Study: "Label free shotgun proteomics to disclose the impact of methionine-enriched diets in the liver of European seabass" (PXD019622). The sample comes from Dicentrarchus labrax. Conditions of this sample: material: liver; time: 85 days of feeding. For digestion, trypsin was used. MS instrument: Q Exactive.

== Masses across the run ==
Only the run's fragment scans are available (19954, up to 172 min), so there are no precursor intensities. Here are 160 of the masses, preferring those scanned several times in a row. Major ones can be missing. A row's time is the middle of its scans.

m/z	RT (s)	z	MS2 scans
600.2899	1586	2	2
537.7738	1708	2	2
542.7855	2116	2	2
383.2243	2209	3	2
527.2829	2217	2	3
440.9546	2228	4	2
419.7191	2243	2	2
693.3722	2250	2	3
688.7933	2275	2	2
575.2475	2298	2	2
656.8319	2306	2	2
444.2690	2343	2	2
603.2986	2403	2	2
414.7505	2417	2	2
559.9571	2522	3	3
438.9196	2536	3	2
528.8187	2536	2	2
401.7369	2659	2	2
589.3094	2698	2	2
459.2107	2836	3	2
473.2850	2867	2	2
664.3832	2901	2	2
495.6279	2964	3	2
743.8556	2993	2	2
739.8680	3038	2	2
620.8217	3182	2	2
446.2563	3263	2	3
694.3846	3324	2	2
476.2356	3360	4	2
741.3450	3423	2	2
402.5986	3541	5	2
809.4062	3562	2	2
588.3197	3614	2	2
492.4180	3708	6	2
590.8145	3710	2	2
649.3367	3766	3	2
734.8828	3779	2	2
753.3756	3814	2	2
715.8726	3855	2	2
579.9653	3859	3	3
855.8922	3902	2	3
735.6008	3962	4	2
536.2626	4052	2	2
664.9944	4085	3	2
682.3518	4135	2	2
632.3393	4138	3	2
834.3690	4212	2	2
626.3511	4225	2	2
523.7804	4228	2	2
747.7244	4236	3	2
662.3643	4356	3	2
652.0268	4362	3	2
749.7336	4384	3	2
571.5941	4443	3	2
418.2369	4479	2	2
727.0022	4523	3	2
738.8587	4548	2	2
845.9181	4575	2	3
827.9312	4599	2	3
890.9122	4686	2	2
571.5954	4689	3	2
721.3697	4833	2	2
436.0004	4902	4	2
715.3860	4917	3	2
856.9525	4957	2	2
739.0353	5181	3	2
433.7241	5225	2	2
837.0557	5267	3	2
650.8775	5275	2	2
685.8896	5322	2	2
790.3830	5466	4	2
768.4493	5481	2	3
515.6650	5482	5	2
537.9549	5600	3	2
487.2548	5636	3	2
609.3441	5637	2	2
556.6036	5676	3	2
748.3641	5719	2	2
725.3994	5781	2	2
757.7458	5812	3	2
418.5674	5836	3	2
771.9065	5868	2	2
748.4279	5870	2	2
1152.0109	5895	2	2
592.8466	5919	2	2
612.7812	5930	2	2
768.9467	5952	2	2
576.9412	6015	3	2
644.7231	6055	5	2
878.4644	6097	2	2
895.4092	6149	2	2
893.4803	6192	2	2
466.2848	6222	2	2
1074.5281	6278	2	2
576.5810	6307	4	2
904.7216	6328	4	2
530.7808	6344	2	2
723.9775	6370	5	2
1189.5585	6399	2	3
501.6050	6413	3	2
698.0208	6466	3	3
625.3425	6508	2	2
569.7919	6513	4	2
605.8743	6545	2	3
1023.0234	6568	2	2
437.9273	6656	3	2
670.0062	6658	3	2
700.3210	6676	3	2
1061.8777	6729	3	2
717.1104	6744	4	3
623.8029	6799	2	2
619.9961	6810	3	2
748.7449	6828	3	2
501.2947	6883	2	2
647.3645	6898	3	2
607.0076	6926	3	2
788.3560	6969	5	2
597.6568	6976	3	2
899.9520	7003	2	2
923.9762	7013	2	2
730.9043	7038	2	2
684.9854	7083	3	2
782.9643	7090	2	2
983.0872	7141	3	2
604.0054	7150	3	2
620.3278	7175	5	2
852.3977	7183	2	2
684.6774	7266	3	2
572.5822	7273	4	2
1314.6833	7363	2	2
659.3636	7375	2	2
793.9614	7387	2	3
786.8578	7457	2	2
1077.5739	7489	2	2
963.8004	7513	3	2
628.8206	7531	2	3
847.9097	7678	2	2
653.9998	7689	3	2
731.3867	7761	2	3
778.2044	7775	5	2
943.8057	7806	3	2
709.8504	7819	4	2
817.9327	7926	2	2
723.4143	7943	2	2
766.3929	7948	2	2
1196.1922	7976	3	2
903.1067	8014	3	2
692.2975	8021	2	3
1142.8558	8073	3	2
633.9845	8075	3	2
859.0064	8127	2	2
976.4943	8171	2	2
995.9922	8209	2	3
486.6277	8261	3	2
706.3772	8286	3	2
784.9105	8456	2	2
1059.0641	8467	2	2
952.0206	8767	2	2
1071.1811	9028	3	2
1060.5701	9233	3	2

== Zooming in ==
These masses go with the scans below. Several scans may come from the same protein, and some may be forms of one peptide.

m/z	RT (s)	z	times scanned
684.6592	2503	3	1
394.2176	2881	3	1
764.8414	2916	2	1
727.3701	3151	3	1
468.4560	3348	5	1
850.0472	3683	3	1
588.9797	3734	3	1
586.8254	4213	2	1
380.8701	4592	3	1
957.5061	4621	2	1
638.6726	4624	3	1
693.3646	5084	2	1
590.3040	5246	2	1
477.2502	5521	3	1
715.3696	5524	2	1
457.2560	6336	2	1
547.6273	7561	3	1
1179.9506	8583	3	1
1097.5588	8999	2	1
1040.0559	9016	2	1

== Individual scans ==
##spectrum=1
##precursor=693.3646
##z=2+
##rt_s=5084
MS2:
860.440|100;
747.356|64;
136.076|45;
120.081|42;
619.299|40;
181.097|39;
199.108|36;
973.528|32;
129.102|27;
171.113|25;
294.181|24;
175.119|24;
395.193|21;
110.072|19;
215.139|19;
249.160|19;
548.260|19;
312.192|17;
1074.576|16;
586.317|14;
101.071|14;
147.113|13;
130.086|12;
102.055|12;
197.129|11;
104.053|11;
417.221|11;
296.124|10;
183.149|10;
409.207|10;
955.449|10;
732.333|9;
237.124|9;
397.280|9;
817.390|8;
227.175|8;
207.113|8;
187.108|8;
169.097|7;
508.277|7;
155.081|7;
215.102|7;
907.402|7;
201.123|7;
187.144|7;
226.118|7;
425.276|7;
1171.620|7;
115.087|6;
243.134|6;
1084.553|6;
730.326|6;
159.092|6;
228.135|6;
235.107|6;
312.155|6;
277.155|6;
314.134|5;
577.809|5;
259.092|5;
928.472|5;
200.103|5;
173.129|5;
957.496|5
What each peak is: 175.119 (y1 +R), 417.221 (y3 +NQ), 548.260 (y4 +M), 619.299 (y5 +A), 747.356 (y6 +Q), 860.440 (y7 +L), 973.528 (y8 +I), 1074.576 (y9 +T), 1171.620 (y10 +P), 586.317 (y10^2), 215.102 (b2 +VD), 312.155 (b3 +P), 730.326 (y6-NH3), 577.809 (y10-NH3^2), 395.193 (b4-H2O), 508.277 (b5-H2O), 187.108 (a2), 171.113 (int. PT-CO), 181.097 (int. PT-H2O), 187.144 (int. TI-CO), 197.129 (int. TI-H2O), 199.108 (int. PT), 200.103 (int. QA), 215.139 (int. TI), 227.175 (int. IL), 294.181 (int. PTI-H2O), 296.124 (int. DPT-H2O), 312.192 (int. PTI), 314.134 (int. DPT), 425.276 (int. PTIL), 101.071 (immonium Q), 104.053 (immonium M)
Assignment: VDPTILQAMNQR
Reliability: near certain, 99%

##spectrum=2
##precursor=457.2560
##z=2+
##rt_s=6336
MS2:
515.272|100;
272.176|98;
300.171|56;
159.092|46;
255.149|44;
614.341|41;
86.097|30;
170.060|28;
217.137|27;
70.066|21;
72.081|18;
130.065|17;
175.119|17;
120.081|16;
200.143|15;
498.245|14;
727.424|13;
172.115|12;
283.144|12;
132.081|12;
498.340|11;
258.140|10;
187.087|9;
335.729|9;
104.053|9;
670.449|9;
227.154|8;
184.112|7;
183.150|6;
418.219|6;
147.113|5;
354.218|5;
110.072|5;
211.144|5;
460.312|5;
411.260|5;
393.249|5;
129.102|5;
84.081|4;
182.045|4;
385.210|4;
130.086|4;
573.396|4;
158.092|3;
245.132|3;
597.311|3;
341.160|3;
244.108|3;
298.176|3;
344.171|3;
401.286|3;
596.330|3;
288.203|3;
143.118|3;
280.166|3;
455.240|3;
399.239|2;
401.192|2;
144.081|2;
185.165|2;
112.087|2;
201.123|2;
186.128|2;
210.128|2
What each peak is: 175.119 (y1 +R), 418.219 (y3 +GW), 515.272 (y4 +P), 258.140 (y4^2), 614.341 (y5 +V), 727.424 (y6 +L), 300.171 (b2 +WL), 399.239 (b3 +V), 158.092 (y1-NH3), 344.171 (y2-NH3), 401.192 (y3-NH3), 498.245 (y4-NH3), 597.311 (y5-NH3), 272.176 (a2), 244.108 (int. GW), 341.160 (int. PGW), 70.066 (immonium P), 72.081 (immonium V), 86.097 (immonium L/I), 112.087 (immonium R-NH3), 159.092 (immonium W)
Assignment: WLVPGWR
Reliability: near certain, 99%

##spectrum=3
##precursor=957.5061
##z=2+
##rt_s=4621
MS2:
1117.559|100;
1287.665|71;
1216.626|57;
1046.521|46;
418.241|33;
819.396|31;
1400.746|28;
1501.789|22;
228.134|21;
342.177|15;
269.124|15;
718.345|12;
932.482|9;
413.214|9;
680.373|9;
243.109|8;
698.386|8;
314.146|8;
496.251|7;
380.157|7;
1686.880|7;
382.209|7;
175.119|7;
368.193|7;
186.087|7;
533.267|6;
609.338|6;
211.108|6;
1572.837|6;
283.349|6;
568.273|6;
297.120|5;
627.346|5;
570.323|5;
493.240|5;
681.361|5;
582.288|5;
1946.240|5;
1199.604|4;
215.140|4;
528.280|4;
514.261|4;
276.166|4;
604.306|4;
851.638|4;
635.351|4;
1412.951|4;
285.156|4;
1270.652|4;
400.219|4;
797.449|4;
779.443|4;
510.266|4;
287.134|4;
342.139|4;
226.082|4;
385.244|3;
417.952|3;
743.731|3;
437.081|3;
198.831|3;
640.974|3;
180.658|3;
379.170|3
What each peak is: 175.119 (y1 +R), 276.166 (y2 +T), 418.241 (y4 +AA), 533.267 (y5 +D), 604.306 (y6 +A), 718.345 (y7 +N), 819.396 (y8 +T), 932.482 (y9 +I), 1046.521 (y10 +N), 1117.559 (y11 +A), 1216.626 (y12 +V), 1287.665 (y13 +A), 1400.746 (y14 +L), 1501.789 (y15 +T), 1572.837 (y16 +A), 1686.880 (y17 +N), 228.134 (b2 +VQ), 342.177 (b3 +N), 413.214 (b4 +A), 514.261 (b5 +T), 627.346 (b6 +L), 698.386 (b7 +A), 797.449 (b8 +V), 1199.604 (y12-NH3), 211.108 (b2-NH3), 496.251 (b5-H2O), 609.338 (b6-H2O), 680.373 (b7-H2O), 681.361 (b7-NH3), 779.443 (b8-H2O), 186.087 (int. NA), 215.140 (int. TL), 243.109 (int. QN), 269.124 (int. NAT-H2O), 285.156 (int. VAN), 287.134 (int. NAT), 314.146 (int. QNA), 385.244 (int. TLAV), 400.219 (int. NATL)
Assignment: VQNATLAVANITNADAATR
Reliability: near certain, 99%

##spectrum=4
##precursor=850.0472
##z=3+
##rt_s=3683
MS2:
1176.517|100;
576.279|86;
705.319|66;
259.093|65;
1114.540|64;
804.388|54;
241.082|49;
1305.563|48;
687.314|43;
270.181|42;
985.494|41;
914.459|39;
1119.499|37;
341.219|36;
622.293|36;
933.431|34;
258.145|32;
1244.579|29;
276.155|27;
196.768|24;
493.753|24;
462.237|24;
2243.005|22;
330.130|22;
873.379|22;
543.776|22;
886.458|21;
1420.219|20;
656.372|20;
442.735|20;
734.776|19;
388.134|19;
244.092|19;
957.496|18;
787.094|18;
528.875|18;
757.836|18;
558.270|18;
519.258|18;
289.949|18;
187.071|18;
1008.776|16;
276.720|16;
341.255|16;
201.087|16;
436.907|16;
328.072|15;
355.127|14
What each peak is: 276.155 (y2 +EK), 462.237 (y3 +W), 519.258 (y4 +G), 576.279 (y5 +G), 705.319 (y6 +E), 804.388 (y7 +V), 933.431 (y8 +E), 1119.499 (y10 +GE), 1176.517 (y11 +G), 1305.563 (y12 +E), 258.145 (b2 +KE), 656.372 (b5 +RLE), 914.459 (b7 +EE), 985.494 (b8 +A), 1114.540 (b9 +E), 622.293 (b10^2 +E), 558.270 (y5-H2O), 687.314 (y6-H2O), 886.458 (a7), 957.496 (a8), 187.071 (int. EG), 201.087 (int. EA), 241.082 (int. EE-H2O), 244.092 (int. EGG), 259.093 (int. EE), 330.130 (int. EEA), 388.134 (int. EEE)
Assignment: KERLEEEAEEEGGEEVEGGWEK
Reliability: near certain, 99%

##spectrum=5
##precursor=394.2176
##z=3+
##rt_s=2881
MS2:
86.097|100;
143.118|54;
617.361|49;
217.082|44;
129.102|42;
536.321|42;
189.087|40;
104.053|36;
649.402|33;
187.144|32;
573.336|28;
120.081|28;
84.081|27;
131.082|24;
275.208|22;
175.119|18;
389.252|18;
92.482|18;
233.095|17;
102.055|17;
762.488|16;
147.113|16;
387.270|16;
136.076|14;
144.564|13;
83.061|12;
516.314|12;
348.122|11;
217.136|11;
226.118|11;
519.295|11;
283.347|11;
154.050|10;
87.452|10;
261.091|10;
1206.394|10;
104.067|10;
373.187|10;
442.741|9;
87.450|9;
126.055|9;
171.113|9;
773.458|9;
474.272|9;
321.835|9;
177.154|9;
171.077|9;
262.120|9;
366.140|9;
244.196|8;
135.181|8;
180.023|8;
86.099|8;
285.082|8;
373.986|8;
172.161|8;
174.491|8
What each peak is: 147.113 (y1 +K), 275.208 (y2 +K), 389.252 (y3 +N), 536.321 (y4 +F), 649.402 (y5 +L), 762.488 (y6 +L), 129.102 (y1-H2O), 519.295 (y4-NH3), 131.082 (a2), 348.122 (int. SEM), 84.081 (immonium K-NH3), 86.097 (immonium L/I), 102.055 (immonium E), 104.053 (immonium M), 120.081 (immonium F)
Assignment: ASEMLLFNKK
Reliability: near certain, 99%

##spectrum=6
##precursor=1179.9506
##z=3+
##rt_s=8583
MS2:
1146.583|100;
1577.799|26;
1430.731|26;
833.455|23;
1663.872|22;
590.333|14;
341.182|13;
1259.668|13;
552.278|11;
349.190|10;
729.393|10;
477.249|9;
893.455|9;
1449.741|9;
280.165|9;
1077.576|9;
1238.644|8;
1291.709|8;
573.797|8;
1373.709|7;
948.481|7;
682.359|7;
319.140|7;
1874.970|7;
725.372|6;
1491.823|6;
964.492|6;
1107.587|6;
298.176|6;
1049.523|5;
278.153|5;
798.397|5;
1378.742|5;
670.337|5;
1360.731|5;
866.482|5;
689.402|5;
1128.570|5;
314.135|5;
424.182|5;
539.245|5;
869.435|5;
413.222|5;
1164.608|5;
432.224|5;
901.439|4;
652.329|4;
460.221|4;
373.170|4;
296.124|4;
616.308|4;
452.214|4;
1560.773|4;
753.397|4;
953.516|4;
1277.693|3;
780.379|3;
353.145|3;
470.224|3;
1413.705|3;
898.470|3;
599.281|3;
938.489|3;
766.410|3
What each peak is: 278.153 (y2 +MK), 349.190 (y3 +A), 477.249 (y4 +Q), 590.333 (y5 +L), 689.402 (y6 +V), 833.455 (y8 +GS), 948.481 (y9 +D), 1049.523 (y10 +T), 1146.583 (y11 +P), 573.797 (y11^2), 1259.668 (y12 +L), 1373.709 (y13 +N), 1430.731 (y14 +G), 1577.799 (y15 +F), 1874.970 (y18 +PTV), 766.410 (b7), 1107.587 (b10 +PMI), 1291.709 (b12 +AL), 1378.742 (b13 +S), 1491.823 (b14 +I), 1663.872 (b16 +GD), 460.221 (y4-NH3), 1128.570 (y11-H2O), 1413.705 (y14-NH3), 1560.773 (y15-NH3), 1360.731 (b13-H2O), 280.165 (int. PTV-H2O), 296.124 (int. DPT-H2O), 298.176 (int. PTV), 314.135 (int. DPT), 319.140 (int. FGN), 341.182 (int. PDK), 373.170 (int. SIGD), 413.222 (int. PMIA), 424.182 (int. PNPD), 432.224 (int. FGNL), 552.278 (int. PNPDK), 616.308 (int. PTVFGN), 682.359 (int. PDKPMI)
Assignment: LTPNPDKPMIALSIGDPTVFGNLPTDGSVLQAMK
Reliability: near certain, 99%

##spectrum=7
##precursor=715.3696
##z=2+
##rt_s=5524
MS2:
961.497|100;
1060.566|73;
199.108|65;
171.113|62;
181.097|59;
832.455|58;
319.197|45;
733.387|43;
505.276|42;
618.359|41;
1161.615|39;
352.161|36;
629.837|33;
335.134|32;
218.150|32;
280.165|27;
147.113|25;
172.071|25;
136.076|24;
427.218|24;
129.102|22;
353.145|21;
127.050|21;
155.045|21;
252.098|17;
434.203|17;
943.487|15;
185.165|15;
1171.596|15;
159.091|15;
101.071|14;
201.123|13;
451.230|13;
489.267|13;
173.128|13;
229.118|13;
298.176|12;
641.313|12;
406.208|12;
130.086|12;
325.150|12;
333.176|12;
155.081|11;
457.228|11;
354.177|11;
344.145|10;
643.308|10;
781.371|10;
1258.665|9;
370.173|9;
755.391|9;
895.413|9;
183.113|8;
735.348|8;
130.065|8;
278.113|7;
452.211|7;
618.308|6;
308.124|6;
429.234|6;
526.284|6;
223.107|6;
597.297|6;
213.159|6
What each peak is: 147.113 (y1 +K), 218.150 (y2 +A), 319.197 (y3 +T), 505.276 (y4 +W), 618.359 (y5 +L), 733.387 (y6 +D), 832.455 (y7 +V), 961.497 (y8 +E), 1060.566 (y9 +V), 1161.615 (y10 +T), 1258.665 (y11 +P), 629.837 (y11^2), 172.071 (b2 +GN), 370.173 (b4 +PT), 129.102 (y1-H2O), 130.086 (y1-NH3), 201.123 (y2-NH3), 943.487 (y8-H2O), 155.045 (b2-NH3), 252.098 (b3-NH3), 352.161 (b4-H2O), 353.145 (b4-NH3), 451.230 (b5-H2O), 452.211 (b5-NH3), 171.113 (int. PT-CO), 181.097 (int. PT-H2O), 199.108 (int. PT), 229.118 (int. VE), 280.165 (int. PTV-H2O), 298.176 (int. PTV), 344.145 (int. EVD), 427.218 (int. PTVE), 429.234 (int. TVEV), 457.228 (int. EVDL), 526.284 (int. PTVEV), 641.313 (int. PTVEVD), 159.091 (immonium W)
Assignment: GNPTVEVDLWTAK
Reliability: near certain, 99%
Probably mixed in: IVQGDELIQSYNYEGVDAK, charge 3, m/z 714.35; its peaks: 213.159 (b2), 333.176 (y3), 489.267 (y5), 618.308 (y6), 755.391 (b7), 781.371 (y7), 895.413 (y8)

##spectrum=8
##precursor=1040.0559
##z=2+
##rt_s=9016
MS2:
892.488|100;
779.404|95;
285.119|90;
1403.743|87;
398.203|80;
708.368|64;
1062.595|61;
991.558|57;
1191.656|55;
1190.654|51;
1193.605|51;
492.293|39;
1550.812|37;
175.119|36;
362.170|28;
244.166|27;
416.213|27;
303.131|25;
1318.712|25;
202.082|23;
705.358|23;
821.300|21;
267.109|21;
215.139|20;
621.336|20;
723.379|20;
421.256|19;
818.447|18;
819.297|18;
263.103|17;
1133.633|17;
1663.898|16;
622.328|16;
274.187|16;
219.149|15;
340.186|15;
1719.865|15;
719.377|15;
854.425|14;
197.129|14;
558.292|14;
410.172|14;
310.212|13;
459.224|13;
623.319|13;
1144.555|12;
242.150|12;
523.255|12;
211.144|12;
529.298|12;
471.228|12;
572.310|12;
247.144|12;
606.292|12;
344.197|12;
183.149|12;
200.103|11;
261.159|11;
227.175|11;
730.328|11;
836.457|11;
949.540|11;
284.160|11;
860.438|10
What each peak is: 723.379 (y6), 854.425 (y7 +M), 1193.605 (y10 +PLE), 1403.743 (y12 +PL), 1550.812 (y13 +F), 1663.898 (y14 +I), 202.082 (b2 +NS), 303.131 (b3 +T), 416.213 (b4 +I), 529.298 (b5 +I), 285.119 (b3-H2O), 398.203 (b4-H2O), 340.186 (int. PLE), 471.228 (int. PLEM), 730.328 (int. PLEMMQ)
Assignment: NSTIIFPLPLEMMQGFIK
Reliability: very likely, 90%

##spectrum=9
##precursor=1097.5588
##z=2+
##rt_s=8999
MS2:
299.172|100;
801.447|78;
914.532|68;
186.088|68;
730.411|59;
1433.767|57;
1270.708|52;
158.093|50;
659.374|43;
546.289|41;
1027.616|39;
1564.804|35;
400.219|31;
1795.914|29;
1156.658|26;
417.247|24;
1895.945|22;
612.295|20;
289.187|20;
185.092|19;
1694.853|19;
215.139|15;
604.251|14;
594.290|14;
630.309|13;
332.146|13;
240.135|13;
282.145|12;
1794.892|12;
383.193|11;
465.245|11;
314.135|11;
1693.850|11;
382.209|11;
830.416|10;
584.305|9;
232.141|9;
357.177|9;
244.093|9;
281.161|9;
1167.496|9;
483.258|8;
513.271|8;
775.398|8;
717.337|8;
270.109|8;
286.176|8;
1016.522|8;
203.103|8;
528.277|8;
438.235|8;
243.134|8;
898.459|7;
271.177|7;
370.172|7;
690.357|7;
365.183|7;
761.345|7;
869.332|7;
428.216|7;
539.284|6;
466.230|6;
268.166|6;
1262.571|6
What each peak is: 289.187 (y3 +AAK), 417.247 (y4 +Q), 546.289 (y5 +E), 659.374 (y6 +L), 730.411 (y7 +A), 801.447 (y8 +A), 914.532 (y9 +I), 1027.616 (y10 +I), 1156.658 (y11 +E), 1270.708 (y12 +N), 1433.767 (y13 +Y), 1564.804 (y14 +M), 1693.850 (y15 +E), 1794.892 (y16 +T), 1895.945 (y17 +T), 186.088 (b2 +NA), 299.172 (b3 +I), 400.219 (b4 +T), 630.309 (b6 +TE), 761.345 (b7 +M), 1167.496 (b10 +YNE), 528.277 (y5-H2O), 281.161 (b3-H2O), 282.145 (b3-NH3), 382.209 (b4-H2O), 383.193 (b4-NH3), 483.258 (b5-H2O), 612.295 (b6-H2O), 1262.571 (b11-H2O), 158.093 (a2), 271.177 (a3), 185.092 (int. TT-H2O), 203.103 (int. TT), 215.139 (int. IT), 243.134 (int. EI), 244.093 (int. NE), 268.166 (int. AIT-H2O), 286.176 (int. AIT), 314.135 (int. TTE-H2O), 332.146 (int. TTE), 357.177 (int. NEI), 1694.853 (y15 isotope)
Assignment: NAITTEMYNEIIAALEQAAK
Reliability: near certain, 99%

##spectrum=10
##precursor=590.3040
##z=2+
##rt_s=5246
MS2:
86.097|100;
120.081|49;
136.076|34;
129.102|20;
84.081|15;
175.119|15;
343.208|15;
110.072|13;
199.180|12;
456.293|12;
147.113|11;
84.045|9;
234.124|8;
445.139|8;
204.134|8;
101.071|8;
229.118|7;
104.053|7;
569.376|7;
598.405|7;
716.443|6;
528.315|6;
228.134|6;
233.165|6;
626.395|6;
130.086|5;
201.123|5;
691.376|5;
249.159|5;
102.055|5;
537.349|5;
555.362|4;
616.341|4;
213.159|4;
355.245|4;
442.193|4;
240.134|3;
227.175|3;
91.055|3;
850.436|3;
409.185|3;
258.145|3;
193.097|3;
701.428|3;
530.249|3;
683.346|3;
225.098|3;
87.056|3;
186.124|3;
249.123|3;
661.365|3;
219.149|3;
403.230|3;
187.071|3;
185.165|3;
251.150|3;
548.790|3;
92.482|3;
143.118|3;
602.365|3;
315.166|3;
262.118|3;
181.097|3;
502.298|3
What each peak is: 175.119 (y1 +R), 403.230 (y3 +LD), 502.298 (y4 +V), 616.341 (y5 +N), 850.436 (y7 +SF), 229.118 (b2 +LD), 201.123 (a2), 86.097 (immonium L/I), 87.056 (immonium N), 120.081 (immonium F)
Assignment: LDTSFNVLDR
Reliability: near certain, 99%

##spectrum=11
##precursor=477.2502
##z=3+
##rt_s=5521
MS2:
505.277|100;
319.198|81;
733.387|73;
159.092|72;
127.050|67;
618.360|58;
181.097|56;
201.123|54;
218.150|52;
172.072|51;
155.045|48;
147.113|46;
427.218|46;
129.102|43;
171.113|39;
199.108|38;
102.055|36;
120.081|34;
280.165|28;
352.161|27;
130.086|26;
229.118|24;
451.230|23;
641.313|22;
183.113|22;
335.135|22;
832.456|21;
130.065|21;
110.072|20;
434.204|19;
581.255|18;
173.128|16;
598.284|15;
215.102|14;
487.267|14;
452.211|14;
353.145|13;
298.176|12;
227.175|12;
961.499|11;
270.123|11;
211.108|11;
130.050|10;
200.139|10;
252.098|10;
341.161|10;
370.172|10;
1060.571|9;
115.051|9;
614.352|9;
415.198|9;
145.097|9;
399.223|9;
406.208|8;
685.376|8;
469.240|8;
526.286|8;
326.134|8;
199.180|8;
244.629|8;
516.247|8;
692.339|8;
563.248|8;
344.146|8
Same neutral mass as scan 7, at another charge and at about the same time. Shared peaks include scan 7's y2, y3, y4, y5, y6, y7, y8 and y9.
What each peak is: 147.113 (y1 +K), 218.150 (y2 +A), 319.198 (y3 +T), 505.277 (y4 +W), 618.360 (y5 +L), 733.387 (y6 +D), 832.456 (y7 +V), 961.499 (y8 +E), 1060.571 (y9 +V), 172.072 (b2 +GN), 370.172 (b4 +PT), 469.240 (b5 +V), 598.284 (b6 +E), 129.102 (y1-H2O), 130.086 (y1-NH3), 200.139 (y2-H2O), 201.123 (y2-NH3), 487.267 (y4-H2O), 244.629 (y4-NH3^2), 155.045 (b2-NH3), 252.098 (b3-NH3), 352.161 (b4-H2O), 353.145 (b4-NH3), 451.230 (b5-H2O), 452.211 (b5-NH3), 581.255 (b6-NH3), 171.113 (int. PT-CO), 181.097 (int. PT-H2O), 199.108 (int. PT), 211.108 (int. VE-H2O), 215.102 (int. VD), 229.118 (int. VE), 280.165 (int. PTV-H2O), 298.176 (int. PTV), 326.134 (int. EVD-H2O), 344.146 (int. EVD), 415.198 (int. DLW), 427.218 (int. PTVE), 516.247 (int. DLWT), 526.286 (int. PTVEV), 641.313 (int. PTVEVD), 102.055 (immonium E), 159.092 (immonium W)
Assignment: GNPTVEVDLWTAK
Reliability: near certain, 99%

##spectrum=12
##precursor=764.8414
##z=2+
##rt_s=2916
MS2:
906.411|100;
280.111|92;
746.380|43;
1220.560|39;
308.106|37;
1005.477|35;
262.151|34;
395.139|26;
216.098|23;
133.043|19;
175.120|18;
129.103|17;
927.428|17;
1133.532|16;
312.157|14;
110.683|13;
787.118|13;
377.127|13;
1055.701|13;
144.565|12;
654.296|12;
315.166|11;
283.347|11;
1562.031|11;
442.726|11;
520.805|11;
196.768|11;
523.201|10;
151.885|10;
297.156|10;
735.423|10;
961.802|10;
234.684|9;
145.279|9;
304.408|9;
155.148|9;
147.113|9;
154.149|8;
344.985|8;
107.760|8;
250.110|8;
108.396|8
What each peak is: no ion series assigned
Assignment: unassigned

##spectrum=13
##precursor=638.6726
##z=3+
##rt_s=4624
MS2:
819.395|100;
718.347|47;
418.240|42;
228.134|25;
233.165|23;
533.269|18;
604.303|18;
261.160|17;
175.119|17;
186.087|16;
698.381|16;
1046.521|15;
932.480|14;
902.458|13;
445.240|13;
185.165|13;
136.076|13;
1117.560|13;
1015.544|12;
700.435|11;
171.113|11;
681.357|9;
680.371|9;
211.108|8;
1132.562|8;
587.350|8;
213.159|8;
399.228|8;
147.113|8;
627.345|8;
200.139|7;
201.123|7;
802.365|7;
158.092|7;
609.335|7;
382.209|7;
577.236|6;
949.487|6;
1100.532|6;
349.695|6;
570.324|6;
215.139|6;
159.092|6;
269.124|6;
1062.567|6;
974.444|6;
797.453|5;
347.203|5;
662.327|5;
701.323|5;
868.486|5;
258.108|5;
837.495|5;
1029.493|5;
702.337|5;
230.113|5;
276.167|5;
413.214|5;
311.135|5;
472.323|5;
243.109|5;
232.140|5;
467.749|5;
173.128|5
The same neutral mass as scan 3, at another charge and at about the same time. Shared peaks include scan 3's y4, y5, y6, y7, y8, y9, y10 and y11.
What each peak is: 175.119 (y1 +R), 276.167 (y2 +T), 347.203 (y3 +A), 418.240 (y4 +A), 533.269 (y5 +D), 604.303 (y6 +A), 718.347 (y7 +N), 819.395 (y8 +T), 932.480 (y9 +I), 1046.521 (y10 +N), 1117.560 (y11 +A), 228.134 (b2 +VQ), 413.214 (b4 +NA), 627.345 (b6 +TL), 698.381 (b7 +A), 797.453 (b8 +V), 868.486 (b9 +A), 158.092 (y1-NH3), 701.323 (y7-NH3), 802.365 (y8-NH3), 1029.493 (y10-NH3), 1100.532 (y11-NH3), 211.108 (b2-NH3), 609.335 (b6-H2O), 680.371 (b7-H2O), 681.357 (b7-NH3), 200.139 (a2), 171.113 (int. AV), 186.087 (int. NA), 215.139 (int. TL), 243.109 (int. QN), 258.108 (int. ADA)
Assignment: VQNATLAVANITNADAATR
Reliability: near certain, 99%

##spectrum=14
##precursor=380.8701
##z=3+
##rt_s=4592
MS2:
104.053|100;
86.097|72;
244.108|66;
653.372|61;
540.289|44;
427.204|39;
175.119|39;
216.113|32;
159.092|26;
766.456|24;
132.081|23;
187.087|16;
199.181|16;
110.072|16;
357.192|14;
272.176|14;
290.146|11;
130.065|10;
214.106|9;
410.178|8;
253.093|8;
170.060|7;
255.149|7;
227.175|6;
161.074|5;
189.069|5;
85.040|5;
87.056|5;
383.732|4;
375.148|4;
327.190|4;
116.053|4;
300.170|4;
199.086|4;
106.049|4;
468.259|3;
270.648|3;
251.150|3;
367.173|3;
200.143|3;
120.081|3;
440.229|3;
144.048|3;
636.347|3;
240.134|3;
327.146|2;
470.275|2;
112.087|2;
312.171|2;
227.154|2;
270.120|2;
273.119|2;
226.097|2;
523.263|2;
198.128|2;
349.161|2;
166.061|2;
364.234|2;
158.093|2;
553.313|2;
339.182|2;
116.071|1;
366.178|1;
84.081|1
What each peak is: 175.119 (y1 +R), 290.146 (y2 +D), 427.204 (y3 +H), 214.106 (y3^2), 540.289 (y4 +I), 270.648 (y4^2), 653.372 (y5 +L), 327.190 (y5^2), 766.456 (y6 +I), 383.732 (y6^2), 189.069 (b2 +MG), 375.148 (b3 +W), 158.093 (y1-NH3), 273.119 (y2-NH3), 410.178 (y3-NH3), 523.263 (y4-NH3), 636.347 (y5-NH3), 468.259 (y7-NH3^2), 161.074 (a2), 199.181 (int. IL-CO), 216.113 (int. GW-CO), 227.175 (int. IL), 244.108 (int. GW), 251.150 (int. IH), 253.093 (int. HD), 272.176 (int. WI-CO), 300.170 (int. WI), 357.192 (int. GWI), 364.234 (int. LIH), 366.178 (int. IHD), 470.275 (int. GWIL), 86.097 (immonium L/I), 104.053 (immonium M), 110.072 (immonium H), 112.087 (immonium R-NH3), 159.092 (immonium W)
Assignment: MGWILIHDR
Reliability: near certain, 99%

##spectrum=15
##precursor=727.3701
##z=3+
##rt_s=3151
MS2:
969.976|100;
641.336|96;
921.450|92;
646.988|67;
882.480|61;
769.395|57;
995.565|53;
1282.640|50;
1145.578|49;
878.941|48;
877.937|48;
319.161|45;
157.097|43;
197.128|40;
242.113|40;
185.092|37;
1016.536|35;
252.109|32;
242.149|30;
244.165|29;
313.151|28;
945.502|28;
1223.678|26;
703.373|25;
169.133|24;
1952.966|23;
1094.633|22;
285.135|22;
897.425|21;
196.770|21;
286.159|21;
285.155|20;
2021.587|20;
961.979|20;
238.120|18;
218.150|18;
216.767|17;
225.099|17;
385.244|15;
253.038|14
What each peak is: 319.161 (y3 +GDK), 703.373 (y6 +LRD), 945.502 (y8 +LE), 1016.536 (y9 +A), 1145.578 (y10 +E), 1282.640 (y11 +H), 877.937 (y17^2), 921.450 (y18^2 +S), 969.976 (y19^2 +P), 646.988 (y19^3), 242.149 (b3 +AAV), 157.097 (int. GV), 169.133 (int. VP-CO), 185.092 (int. PS), 197.128 (int. VP), 242.113 (int. PSG), 313.151 (int. PSGA)
Assignment: AAVPSGASTGVHEALELRDGDK
Reliability: very likely, 90%

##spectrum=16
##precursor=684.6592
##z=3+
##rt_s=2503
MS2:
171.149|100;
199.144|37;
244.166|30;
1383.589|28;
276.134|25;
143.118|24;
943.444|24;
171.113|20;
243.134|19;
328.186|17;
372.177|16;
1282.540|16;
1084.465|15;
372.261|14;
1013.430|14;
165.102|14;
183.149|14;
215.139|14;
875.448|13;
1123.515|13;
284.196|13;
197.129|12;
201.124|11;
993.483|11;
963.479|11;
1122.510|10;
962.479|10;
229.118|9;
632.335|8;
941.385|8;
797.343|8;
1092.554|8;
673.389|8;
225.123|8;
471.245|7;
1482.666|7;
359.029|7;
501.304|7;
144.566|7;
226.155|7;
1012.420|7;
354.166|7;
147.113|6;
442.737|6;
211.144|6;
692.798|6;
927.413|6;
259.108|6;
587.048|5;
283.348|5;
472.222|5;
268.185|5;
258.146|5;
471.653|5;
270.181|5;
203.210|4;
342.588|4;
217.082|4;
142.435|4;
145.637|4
What each peak is: 147.113 (y1 +K), 244.166 (y2 +P), 372.261 (y3 +K), 501.304 (y4 +E), 673.389 (y6 +TA), 875.448 (y8 +SD), 962.479 (y9 +S), 1122.510 (y10 +C(+57.02)), 1282.540 (y11 +C(+57.02)), 1383.589 (y12 +T), 1482.666 (y13 +V), 927.413 (y16^2 +ELE), 199.144 (b2 +VV), 328.186 (b3 +E), 226.155 (y2-H2O), 797.343 (y14-H2O^2), 171.149 (a2), 201.124 (int. VT), 215.139 (int. EL-CO), 217.082 (int. DT), 225.123 (int. EL-H2O), 229.118 (int. VE), 243.134 (int. EL), 258.146 (int. EK), 354.166 (int. ELE-H2O), 372.177 (int. ELE), 471.245 (int. VELE), 963.479 (y9 isotope), 1123.515 (y10 isotope)
Assignment: VVELEVTC(+57.02)C(+57.02)SSDTAEKPK
Reliability: near certain, 99%

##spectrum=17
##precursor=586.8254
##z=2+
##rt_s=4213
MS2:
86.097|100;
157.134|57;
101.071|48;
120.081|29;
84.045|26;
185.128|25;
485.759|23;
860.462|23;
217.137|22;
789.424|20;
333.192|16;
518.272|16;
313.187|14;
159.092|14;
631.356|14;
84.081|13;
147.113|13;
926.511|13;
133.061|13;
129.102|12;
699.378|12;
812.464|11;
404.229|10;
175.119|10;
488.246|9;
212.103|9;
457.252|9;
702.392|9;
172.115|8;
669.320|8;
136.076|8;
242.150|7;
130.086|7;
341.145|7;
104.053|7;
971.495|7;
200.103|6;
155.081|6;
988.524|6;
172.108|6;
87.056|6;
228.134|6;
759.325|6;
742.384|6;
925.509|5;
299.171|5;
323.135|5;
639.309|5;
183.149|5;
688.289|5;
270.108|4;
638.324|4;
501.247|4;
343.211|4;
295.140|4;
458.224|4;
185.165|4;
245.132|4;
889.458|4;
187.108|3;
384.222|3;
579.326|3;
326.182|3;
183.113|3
What each peak is: 147.113 (y1 +K), 333.192 (y2 +W), 404.229 (y3 +A), 518.272 (y4 +N), 631.356 (y5 +L), 702.392 (y6 +A), 789.424 (y7 +S), 860.462 (y8 +A), 988.524 (y9 +Q), 185.128 (b2 +AL), 313.187 (b3 +Q), 384.222 (b4 +A), 129.102 (y1-H2O), 130.086 (y1-NH3), 501.247 (y4-NH3), 971.495 (y9-NH3), 485.759 (y9-H2O^2), 157.134 (a2), 172.108 (int. QA-CO), 200.103 (int. QA), 228.134 (int. LN), 242.150 (int. LQ), 299.171 (int. ALN), 84.045 (immonium Q-NH3), 84.081 (immonium K-NH3), 86.097 (immonium L/I), 87.056 (immonium N), 101.071 (immonium Q), 159.092 (immonium W)
Assignment: ALQASALNAWK
Reliability: near certain, 99%

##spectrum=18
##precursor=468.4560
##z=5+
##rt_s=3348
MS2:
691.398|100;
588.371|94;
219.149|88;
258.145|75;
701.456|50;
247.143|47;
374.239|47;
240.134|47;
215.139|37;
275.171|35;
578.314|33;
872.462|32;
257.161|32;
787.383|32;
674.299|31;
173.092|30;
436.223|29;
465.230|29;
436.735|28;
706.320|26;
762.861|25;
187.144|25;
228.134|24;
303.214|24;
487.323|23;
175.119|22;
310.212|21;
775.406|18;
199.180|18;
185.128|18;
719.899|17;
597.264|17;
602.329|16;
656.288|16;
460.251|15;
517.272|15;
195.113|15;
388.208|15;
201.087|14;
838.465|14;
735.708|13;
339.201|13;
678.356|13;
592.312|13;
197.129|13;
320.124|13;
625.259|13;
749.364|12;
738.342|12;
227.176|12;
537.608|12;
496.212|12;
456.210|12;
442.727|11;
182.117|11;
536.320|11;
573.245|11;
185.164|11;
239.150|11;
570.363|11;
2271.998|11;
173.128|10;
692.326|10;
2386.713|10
What each peak is: 275.171 (y2 +QK), 374.239 (y3 +V), 487.323 (y4 +L), 588.371 (y5 +T), 701.456 (y6 +I), 719.899 (y12^2), 185.128 (b2 +IA), 787.383 (b7), 762.861 (b13^2), 257.161 (y2-H2O), 258.145 (y2-NH3), 570.363 (y5-H2O), 496.212 (int. DKDH)
Assignment: IAEKESEIEDKDHLITLVQK
Reliability: very likely, 90%

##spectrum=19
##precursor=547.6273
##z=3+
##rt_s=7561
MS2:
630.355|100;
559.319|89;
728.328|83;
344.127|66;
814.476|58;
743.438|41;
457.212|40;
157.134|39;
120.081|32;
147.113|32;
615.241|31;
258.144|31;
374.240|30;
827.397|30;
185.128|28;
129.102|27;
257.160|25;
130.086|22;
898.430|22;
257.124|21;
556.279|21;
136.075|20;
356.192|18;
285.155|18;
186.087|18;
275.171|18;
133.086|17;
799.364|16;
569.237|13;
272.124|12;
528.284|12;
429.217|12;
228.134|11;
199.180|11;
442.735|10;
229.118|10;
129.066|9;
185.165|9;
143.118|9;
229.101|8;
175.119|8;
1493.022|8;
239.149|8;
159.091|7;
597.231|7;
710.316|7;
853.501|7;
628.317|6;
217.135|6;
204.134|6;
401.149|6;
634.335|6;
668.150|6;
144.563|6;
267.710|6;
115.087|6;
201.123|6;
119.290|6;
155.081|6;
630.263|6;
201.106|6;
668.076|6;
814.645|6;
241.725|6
What each peak is: 147.113 (y1 +K), 275.171 (y2 +Q), 374.240 (y3 +V), 559.319 (y5 +GQ), 630.355 (y6 +A), 743.438 (y7 +L), 814.476 (y8 +A), 272.124 (b3 +VGD), 615.241 (b6 +PMD), 728.328 (b7 +L), 827.397 (b8 +V), 898.430 (b9 +A), 130.086 (y1-NH3), 257.160 (y2-H2O), 258.144 (y2-NH3), 597.231 (b6-H2O), 710.316 (b7-H2O), 129.102 (a2), 129.066 (int. AG), 157.134 (int. AL-CO), 185.128 (int. AL), 186.087 (int. GQ), 201.106 (int. PM-CO), 201.123 (int. DL-CO), 228.134 (int. QV), 229.101 (int. PM), 229.118 (int. DL), 257.124 (int. AGQ), 285.155 (int. GQV), 344.127 (int. DPM), 356.192 (int. QVQ), 401.149 (int. GDPM), 457.212 (int. PMDL), 556.279 (int. PMDLV)
Assignment: VGDPMDLVALAGQVQK
Reliability: near certain, 99%

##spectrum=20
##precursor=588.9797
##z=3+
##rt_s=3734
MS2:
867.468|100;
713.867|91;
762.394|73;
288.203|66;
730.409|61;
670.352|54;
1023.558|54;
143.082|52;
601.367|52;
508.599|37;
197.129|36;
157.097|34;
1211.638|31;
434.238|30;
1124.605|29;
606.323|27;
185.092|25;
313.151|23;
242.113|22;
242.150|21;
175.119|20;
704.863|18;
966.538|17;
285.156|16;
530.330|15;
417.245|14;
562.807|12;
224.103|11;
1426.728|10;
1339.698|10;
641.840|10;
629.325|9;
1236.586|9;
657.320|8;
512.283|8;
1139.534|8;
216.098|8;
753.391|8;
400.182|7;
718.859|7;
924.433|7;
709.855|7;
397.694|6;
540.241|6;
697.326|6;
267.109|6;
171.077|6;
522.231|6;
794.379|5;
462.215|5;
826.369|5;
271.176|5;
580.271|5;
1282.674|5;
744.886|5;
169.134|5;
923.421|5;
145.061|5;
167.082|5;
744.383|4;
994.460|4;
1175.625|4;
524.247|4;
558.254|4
Relative to scan 15, this peptide measures about 415.17 Da lighter. Shared peaks include that scan's b3. Moved by the same mass: that scan's y6 to 288.203 (y2 here), y8 to 530.330 (y4 here), y9 to 601.367 (y5 here), y10 to 730.409 (y6 here), y11 to 867.468 (y7 here).
What each peak is: 175.119 (y1 +R), 288.203 (y2 +L), 417.245 (y3 +E), 530.330 (y4 +L), 601.367 (y5 +A), 730.409 (y6 +E), 867.468 (y7 +H), 434.238 (y7^2), 966.538 (y8 +V), 1023.558 (y9 +G), 512.283 (y9^2), 1124.605 (y10 +T), 562.807 (y10^2), 1211.638 (y11 +S), 606.323 (y11^2), 1282.674 (y12 +A), 641.840 (y12^2), 1339.698 (y13 +G), 670.352 (y13^2), 1426.728 (y14 +S), 713.867 (y14^2), 762.394 (y15^2 +P), 508.599 (y15^3), 143.082 (b2 +AA), 242.150 (b3 +V), 271.176 (y2-NH3), 704.863 (y14-H2O^2), 753.391 (y15-H2O^2), 145.061 (int. SG), 157.097 (int. GV), 167.082 (int. PS-H2O), 169.134 (int. VP-CO), 185.092 (int. PS), 197.129 (int. VP), 216.098 (int. SGA), 224.103 (int. PSG-H2O), 242.113 (int. PSG), 267.109 (int. HE), 313.151 (int. PSGA), 400.182 (int. PSGAS)
Assignment: AAVPSGASTGVHEALELR
Reliability: near certain, 99%

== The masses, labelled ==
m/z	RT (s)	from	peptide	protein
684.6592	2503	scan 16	VVELEVTC(+57.02)C(+57.02)SSDTAEKPK	Glutamine--tRNA ligase (A0A8C4GPJ8)
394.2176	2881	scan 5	ASEMLLFNKK	eci2
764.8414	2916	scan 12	unassigned	-
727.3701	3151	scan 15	AAVPSGASTGVHEALELRDGDK	Beta-enolase (A0A8C4E093)
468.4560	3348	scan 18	IAEKESEIEDKDHLITLVQK	calcoco2
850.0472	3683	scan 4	KERLEEEAEEEGGEEVEGGWEK	EIF3C
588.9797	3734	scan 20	AAVPSGASTGVHEALELR	Beta-enolase (A0A8C4E093)
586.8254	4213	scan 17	ALQASALNAWK	Fructose-bisphosphate aldolase (A0A8C4F577)
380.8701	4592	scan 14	MGWILIHDR	tat
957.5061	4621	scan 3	VQNATLAVANITNADAATR	stom
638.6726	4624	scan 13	VQNATLAVANITNADAATR	stom
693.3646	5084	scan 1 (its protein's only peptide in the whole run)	VDPTILQAMNQR	gnsb (rests on one peptide)
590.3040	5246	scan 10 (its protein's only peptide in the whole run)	LDTSFNVLDR	becn1 (rests on one peptide)
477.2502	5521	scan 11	GNPTVEVDLWTAK	Beta-enolase (A0A8C4E093)
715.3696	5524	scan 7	GNPTVEVDLWTAK	Beta-enolase (A0A8C4E093)
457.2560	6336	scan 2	WLVPGWR	tat
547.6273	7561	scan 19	VGDPMDLVALAGQVQK	cunh1orf50
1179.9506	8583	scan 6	LTPNPDKPMIALSIGDPTVFGNLPTDGSVLQAMK	tat
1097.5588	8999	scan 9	NAITTEMYNEIIAALEQAAK	eci2
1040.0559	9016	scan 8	NSTIIFPLPLEMMQGFIK	stom

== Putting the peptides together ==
- Scans 2, 6 and 14: 3 peptides of Tyrosine aminotransferase (tat, A0A8P4G758). These scans cover residues 86-119 and 303-318 of its 475 residues.
- Scans 3, 8 and 13: 2 peptides of Stomatin (stom, A0A8P4GFI2). These scans cover residues 139-157 and 277-294 of its 295 residues.
- Scans 5 and 9: 2 peptides of ACB domain-containing protein (eci2, A0A8P4KHU5). These scans cover residues 166-185 and 300-309 of its 398 residues.
- Scans 7, 11, 15 and 20: 3 peptides of Beta-enolase (A0A8C4E093). These scans cover residues 43-55 and 60-81 of its 478 residues.